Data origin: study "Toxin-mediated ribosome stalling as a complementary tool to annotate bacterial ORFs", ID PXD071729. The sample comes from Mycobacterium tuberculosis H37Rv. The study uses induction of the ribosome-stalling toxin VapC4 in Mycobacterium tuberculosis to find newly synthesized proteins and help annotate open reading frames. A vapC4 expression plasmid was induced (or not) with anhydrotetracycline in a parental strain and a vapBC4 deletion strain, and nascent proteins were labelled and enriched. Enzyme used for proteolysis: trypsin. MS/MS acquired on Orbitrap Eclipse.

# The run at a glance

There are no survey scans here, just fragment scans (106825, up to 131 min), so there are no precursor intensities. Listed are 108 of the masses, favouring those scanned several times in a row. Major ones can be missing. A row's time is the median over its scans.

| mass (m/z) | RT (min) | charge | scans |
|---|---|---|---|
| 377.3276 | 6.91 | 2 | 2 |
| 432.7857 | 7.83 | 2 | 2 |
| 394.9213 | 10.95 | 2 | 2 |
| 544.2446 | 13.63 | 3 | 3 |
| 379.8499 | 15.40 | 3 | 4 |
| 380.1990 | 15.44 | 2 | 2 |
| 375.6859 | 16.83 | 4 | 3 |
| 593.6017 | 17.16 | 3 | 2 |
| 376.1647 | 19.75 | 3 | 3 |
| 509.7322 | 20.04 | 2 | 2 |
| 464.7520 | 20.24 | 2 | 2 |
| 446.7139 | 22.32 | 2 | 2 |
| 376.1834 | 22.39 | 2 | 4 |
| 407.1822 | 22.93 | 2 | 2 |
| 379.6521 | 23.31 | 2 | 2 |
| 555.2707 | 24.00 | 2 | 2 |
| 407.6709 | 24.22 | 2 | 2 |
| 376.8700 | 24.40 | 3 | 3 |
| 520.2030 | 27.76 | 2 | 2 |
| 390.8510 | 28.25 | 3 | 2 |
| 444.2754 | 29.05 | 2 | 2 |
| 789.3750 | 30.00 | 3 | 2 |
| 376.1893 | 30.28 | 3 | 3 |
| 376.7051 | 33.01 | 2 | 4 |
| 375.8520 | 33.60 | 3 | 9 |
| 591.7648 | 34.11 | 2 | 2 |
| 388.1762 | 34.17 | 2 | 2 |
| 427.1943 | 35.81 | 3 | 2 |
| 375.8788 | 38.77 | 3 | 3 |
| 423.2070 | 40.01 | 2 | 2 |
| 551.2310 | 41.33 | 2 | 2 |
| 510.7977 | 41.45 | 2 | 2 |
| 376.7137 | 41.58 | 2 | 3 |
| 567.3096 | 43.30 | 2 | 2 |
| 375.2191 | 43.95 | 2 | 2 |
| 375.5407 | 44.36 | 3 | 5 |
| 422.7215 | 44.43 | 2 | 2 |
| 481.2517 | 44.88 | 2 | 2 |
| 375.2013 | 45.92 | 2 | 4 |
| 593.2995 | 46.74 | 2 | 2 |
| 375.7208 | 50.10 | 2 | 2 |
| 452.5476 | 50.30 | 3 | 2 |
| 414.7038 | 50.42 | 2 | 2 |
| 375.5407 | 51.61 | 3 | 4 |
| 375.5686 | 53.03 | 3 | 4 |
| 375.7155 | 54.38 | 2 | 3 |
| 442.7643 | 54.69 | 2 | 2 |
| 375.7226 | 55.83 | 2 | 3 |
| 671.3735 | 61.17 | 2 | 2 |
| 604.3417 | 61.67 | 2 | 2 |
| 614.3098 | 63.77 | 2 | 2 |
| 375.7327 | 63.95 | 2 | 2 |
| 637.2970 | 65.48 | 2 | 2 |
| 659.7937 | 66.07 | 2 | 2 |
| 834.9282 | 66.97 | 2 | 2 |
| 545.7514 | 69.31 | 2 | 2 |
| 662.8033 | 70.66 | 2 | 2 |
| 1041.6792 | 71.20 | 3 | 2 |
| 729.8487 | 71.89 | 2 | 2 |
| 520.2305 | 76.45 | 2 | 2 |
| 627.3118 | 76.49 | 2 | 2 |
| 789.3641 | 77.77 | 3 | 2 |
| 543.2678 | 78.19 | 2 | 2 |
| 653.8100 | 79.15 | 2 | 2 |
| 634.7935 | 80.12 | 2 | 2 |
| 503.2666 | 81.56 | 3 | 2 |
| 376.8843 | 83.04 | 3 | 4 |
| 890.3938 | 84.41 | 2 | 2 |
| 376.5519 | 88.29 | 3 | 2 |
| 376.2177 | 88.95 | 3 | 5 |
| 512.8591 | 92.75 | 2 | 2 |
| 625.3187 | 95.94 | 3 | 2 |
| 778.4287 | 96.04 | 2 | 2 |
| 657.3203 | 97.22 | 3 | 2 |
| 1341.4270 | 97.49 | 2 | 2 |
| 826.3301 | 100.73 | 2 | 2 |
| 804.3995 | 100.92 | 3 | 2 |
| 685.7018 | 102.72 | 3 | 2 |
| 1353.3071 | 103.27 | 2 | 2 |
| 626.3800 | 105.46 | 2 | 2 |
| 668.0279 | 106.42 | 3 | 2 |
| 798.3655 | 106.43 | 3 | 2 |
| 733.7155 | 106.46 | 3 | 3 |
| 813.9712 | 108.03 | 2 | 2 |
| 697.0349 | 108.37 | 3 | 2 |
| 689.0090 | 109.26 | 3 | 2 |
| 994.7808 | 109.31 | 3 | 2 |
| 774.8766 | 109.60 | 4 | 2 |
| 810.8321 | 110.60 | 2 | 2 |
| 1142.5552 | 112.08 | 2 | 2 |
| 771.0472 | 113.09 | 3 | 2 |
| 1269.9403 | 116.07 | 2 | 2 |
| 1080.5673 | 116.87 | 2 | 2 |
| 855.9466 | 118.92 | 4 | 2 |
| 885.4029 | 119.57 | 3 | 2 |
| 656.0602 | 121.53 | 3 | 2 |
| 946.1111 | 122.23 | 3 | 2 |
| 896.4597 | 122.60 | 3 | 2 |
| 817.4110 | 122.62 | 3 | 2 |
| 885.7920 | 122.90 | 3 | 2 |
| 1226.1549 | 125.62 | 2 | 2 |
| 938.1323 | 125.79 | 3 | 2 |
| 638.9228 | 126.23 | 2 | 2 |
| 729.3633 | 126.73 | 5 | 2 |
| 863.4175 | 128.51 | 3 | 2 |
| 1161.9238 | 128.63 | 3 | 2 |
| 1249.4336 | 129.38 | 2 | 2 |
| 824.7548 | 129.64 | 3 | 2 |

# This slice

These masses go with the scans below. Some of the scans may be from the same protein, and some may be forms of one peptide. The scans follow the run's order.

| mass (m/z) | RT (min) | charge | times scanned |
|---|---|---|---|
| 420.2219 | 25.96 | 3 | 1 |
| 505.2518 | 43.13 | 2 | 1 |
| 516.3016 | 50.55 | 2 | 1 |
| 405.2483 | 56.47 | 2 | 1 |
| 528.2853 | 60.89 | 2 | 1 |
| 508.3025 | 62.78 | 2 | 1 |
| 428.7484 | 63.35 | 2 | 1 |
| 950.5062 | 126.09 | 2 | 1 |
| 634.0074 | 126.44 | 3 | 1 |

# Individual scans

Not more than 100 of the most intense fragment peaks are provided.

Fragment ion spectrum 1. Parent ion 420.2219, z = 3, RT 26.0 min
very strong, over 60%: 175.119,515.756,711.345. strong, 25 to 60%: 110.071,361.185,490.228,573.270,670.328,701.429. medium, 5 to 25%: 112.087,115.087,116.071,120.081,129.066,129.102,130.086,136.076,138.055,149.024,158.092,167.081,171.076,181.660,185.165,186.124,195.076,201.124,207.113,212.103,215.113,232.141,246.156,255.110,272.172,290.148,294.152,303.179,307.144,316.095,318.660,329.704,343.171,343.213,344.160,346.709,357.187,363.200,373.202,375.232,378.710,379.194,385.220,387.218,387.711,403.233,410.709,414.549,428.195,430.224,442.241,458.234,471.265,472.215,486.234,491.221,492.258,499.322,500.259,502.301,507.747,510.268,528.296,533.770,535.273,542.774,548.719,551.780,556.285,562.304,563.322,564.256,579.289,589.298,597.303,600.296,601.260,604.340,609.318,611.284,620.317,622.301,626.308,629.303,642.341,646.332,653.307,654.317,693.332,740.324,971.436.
Best match: RAEEDRVIDR
Estimated probability: 99%
Source protein: Transmembrane protein (Rv0029, P71599)
Peak labels: Imm-R-NH3 (112.087), y1-NH3 (158.092), y1 (175.119), y2 (290.148), y5^2 (329.704), b3 (357.187), y6-NH3^2 (378.710), y3-H2O (385.220), y6^2 (387.218), y3 (403.233), parent-NH3^3 (414.549), a4 (458.234), b4 (486.234), y4 (502.301), y8-NH3^2 (507.747), b9-H2O^2 (533.770), b9^2 (542.774), y9^2 (551.780), b5 (601.260)
Another precursor seems to contribute: GAGGSFTSR [z=2] - b2 (129.066), y3 (363.200), y4 (510.268), y5 (597.303), y7 (711.345)

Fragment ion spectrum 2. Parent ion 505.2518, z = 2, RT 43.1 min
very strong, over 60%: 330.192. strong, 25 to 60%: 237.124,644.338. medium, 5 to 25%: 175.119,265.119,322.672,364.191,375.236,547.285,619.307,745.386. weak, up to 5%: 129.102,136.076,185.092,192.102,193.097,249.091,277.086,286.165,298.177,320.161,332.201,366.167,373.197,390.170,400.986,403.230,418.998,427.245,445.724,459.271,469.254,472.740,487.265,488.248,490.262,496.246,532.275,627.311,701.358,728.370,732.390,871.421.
Best match: TYTPGDSLR
Estimated probability: 99%
Source protein: Transmembrane protein (Rv0029, P71599)
Peak labels: Imm-Y (136.076), y1 (175.119), a2 (237.124), b2 (265.119), y6^2 (322.672), y7-H2O^2 (364.191), b3 (366.167), y7^2 (373.197), y3 (375.236), y8-H2O^2 (445.724), y4 (490.262), parent-H2O^2 (496.246), y5 (547.285), y6-NH3 (627.311), y6 (644.338), y7 (745.386)

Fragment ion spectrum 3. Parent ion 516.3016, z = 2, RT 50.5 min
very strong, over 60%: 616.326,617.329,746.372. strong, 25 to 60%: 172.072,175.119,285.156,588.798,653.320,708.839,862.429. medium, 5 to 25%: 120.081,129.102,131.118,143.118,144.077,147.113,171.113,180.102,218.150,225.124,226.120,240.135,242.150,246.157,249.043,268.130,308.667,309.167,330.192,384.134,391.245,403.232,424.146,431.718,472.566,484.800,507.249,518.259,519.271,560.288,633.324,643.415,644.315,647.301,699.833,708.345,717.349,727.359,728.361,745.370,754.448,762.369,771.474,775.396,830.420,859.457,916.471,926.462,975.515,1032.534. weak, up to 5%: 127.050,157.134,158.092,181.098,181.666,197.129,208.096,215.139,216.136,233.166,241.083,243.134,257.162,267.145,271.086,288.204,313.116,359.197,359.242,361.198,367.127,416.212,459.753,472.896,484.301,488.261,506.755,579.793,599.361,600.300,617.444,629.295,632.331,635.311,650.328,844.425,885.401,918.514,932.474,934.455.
Best match: IM(+15.99)QAQLLAK
Estimated probability: 90%
Source protein: UPF0232 protein Rv0004 (Rv0004, P9WFL1)
Peak labels: y1-H2O (129.102), y1 (147.113), b2-CH4SO (197.129), y2 (218.150), y8^2 (459.753), parent-CH4SO^2 (484.301), y6 (643.415), y7-NH3 (754.448), y7 (771.474), y8 (918.514)
Another precursor seems to contribute: IQEGSGLSKEDIDR [z=3] - y1 (175.119), b2 (242.150), y3 (403.232), y4 (518.259), y5 (647.301), y6 (775.396), y7 (862.429), y8 (975.515), y9 (1032.534)

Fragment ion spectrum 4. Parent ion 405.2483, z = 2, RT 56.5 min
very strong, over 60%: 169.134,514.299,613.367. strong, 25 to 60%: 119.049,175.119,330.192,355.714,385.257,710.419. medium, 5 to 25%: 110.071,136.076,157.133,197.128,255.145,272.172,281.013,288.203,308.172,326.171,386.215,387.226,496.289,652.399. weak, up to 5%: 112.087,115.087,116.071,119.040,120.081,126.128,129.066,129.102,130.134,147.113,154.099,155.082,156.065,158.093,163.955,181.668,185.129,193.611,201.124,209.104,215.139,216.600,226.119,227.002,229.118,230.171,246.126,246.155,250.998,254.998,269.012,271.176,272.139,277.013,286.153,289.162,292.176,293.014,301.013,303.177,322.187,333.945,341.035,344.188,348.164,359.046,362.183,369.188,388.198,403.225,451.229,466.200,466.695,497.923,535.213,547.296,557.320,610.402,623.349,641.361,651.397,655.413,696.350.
Best match: VPVEIPR
Estimated probability: 99%
Source protein: Transmembrane protein (Rv0029, P71599)
Peak labels: Imm-R-NH3 (112.087), y1-NH3 (158.093), a2 (169.134), y1 (175.119), b2 (197.128), internal VE-CO (201.124), internal VE (229.118), y2-NH3 (255.145), y2 (272.172), internal PVE (326.171), y6^2 (355.714), y3 (385.257), y4-H2O (496.289), y4 (514.299), y5 (613.367), y6 (710.419)

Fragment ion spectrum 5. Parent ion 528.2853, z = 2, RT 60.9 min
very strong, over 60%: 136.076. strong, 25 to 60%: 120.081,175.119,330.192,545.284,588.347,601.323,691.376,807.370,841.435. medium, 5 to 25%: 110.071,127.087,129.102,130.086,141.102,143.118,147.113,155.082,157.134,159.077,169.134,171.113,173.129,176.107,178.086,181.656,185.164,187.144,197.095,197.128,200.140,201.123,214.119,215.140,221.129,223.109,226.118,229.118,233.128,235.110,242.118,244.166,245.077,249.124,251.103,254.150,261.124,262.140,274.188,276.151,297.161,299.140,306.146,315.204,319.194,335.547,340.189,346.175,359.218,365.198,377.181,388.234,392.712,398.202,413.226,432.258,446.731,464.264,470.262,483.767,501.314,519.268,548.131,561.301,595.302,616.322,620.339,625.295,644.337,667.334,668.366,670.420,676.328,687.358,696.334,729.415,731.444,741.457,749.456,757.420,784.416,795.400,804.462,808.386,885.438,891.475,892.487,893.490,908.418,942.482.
Best match: ITGPAAPSWR
Estimated probability: 99%
Source protein: UPF0232 protein Rv0004 (Rv0004, P9WFL1)
Peak labels: y1 (175.119), a2 (187.144), b2-H2O (197.128), b2 (215.140), internal GPA (226.118), a3 (244.166), b3-H2O (254.150), y7^2 (392.712), y4 (545.284), y5 (616.322), y6 (687.358), y7 (784.416), y8 (841.435), y9 (942.482)
Another precursor seems to contribute: YSIAAYAAPK [z=2] - y1 (147.113), b2 (251.103), y3 (315.204), y6 (620.339), y7 (691.376), y8 (804.462)

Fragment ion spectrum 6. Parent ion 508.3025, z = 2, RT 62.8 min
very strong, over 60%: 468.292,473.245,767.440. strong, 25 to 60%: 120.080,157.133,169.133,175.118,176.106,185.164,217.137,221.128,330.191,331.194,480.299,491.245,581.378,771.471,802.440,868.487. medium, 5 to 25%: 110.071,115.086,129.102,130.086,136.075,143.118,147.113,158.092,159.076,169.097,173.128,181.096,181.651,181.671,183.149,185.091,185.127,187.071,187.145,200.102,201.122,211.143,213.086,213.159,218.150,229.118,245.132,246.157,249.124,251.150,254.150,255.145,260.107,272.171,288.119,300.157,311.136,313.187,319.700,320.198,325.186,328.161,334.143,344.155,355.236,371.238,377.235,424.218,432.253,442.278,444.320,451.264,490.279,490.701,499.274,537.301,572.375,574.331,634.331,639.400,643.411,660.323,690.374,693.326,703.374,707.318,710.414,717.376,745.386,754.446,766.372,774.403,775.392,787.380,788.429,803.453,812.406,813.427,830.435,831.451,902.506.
Against scan 3, the neutral mass is about 16.00 Da lighter. Recurring here: scan 3's y1, y2, y6 and y7. Shifted by that mass: that scan's y8 to 902.506.
Best match: IMQAQLLAK
Estimated probability: 90%
Source protein: UPF0232 protein Rv0004 (Rv0004, P9WFL1)
Peak labels: y1-H2O (129.102), y1-NH3 (130.086), y1 (147.113), y2-NH3 (201.122), a2 (217.137), y2 (218.150), b2 (245.132), y4 (444.320), y5 (572.375), y6 (643.411), y7-NH3 (754.446), y7 (771.471), y8 (902.506)
Another precursor seems to contribute: FTGELPPVR [z=2] - y1 (175.118), b2 (249.124), y3 (371.238), y4 (468.292), y5 (581.378), y6 (710.414), y7 (767.440), y8 (868.487)

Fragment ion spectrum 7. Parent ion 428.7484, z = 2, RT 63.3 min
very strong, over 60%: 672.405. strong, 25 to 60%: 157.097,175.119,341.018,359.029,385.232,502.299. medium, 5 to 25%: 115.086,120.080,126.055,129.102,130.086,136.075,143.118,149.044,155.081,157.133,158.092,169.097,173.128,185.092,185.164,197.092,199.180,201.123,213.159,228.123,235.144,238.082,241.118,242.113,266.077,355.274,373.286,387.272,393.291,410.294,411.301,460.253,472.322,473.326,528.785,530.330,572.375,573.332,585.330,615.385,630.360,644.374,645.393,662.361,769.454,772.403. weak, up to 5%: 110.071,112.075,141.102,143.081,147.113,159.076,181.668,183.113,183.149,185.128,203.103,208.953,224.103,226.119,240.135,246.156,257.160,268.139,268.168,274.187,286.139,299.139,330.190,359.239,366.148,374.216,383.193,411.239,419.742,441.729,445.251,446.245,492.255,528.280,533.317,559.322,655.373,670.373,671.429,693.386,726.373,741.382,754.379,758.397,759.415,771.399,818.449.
Best match: SPGLDLVR
Estimated probability: 99%
Source protein: UPF0232 protein Rv0004 (Rv0004, P9WFL1)
Peak labels: a2 (157.097), y1-NH3 (158.092), y1 (175.119), b2 (185.092), b3-H2O (224.103), b3 (242.113), y2-NH3 (257.160), internal PGL (268.168), y2 (274.187), internal GLD (286.139), internal PGLD (383.193), y7^2 (385.232), y3 (387.272), parent-H2O^2 (419.742), y4 (502.299), y5 (615.385), y6-NH3 (655.373), y6 (672.405), y7 (769.454)

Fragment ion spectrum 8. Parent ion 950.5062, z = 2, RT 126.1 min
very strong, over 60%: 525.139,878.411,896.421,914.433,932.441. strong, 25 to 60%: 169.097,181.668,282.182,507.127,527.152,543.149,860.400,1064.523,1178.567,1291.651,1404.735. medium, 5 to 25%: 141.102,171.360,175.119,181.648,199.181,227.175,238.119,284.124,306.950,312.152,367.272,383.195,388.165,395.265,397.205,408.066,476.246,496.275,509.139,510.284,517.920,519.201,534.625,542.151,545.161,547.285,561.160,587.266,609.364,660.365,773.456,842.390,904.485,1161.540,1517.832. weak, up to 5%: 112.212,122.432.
Best match: VDPALLLNC(+57.02)MLLAATER
Estimated probability: 99%
Source protein: Transmembrane protein (Rv0029, P71599)
Peak labels: y1 (175.119), internal PAL (282.182), internal DPA (284.124), b3 (312.152), b4 (383.195), internal LNC(+57.02) (388.165), internal PALL (395.265), internal DPAL (397.205), y4 (476.246), b5 (496.275), y5 (547.285), b6 (609.364), y6 (660.365), y7 (773.456), y8 (904.485), y9 (1064.523), y10-NH3 (1161.540), y10 (1178.567), y11 (1291.651), y12 (1404.735), y13 (1517.832)

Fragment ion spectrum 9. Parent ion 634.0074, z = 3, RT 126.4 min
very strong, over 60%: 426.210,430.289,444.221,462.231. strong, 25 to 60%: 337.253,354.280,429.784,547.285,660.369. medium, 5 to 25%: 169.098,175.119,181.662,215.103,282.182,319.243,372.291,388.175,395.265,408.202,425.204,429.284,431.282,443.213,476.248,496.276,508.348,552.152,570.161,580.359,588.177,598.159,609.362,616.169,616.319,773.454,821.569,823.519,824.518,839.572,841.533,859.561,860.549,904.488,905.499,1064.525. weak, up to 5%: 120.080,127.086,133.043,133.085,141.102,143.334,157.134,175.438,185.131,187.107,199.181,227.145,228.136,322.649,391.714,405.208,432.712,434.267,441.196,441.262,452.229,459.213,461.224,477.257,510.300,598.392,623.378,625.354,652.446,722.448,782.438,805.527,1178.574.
Same neutral mass as scan 8, in a different charge state and at about the same time. The peaks in common include that scan's y1, y4, y5, y6, y7, y8, y9 and y10.
Best match: VDPALLLNC(+57.02)MLLAATER
Estimated probability: 99%
Source protein: Transmembrane protein (Rv0029, P71599)
Peak labels: Imm-C(cam) (133.043), y1 (175.119), a2 (187.107), b2 (215.103), y3 (405.208), y4 (476.248), b5 (496.276), y5 (547.285), b6 (609.362), y6 (660.369), b7 (722.448), y7 (773.454), y8 (904.488), y9 (1064.525), y10 (1178.574)

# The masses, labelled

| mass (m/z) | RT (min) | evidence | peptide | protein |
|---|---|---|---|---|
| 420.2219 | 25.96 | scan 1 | RAEEDRVIDR | Transmembrane protein (P71599) |
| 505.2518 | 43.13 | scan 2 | TYTPGDSLR | Transmembrane protein (P71599) |
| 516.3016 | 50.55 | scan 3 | IM(+15.99)QAQLLAK | Rv0004 |
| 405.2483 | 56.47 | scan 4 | VPVEIPR | Transmembrane protein (P71599) |
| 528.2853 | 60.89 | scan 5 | ITGPAAPSWR | Rv0004 |
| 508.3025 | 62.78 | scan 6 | IMQAQLLAK | Rv0004 |
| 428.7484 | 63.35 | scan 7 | SPGLDLVR | Rv0004 |
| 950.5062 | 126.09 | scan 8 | VDPALLLNC(+57.02)MLLAATER | Transmembrane protein (P71599) |
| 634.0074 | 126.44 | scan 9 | VDPALLLNC(+57.02)MLLAATER | Transmembrane protein (P71599) |

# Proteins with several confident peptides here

- Scans 1, 2, 4, 8 and 9: 4 peptides of Transmembrane protein (Rv0029, P71599). These scans cover residues 88-97, 120-126, 240-248 and 326-342 of its 365 residues.
- Scans 3, 5, 6 and 7: 3 peptides of UPF0232 protein Rv0004 (Rv0004, P9WFL1). These scans cover residues 19-26, 139-147 and 162-171 of its 187 residues.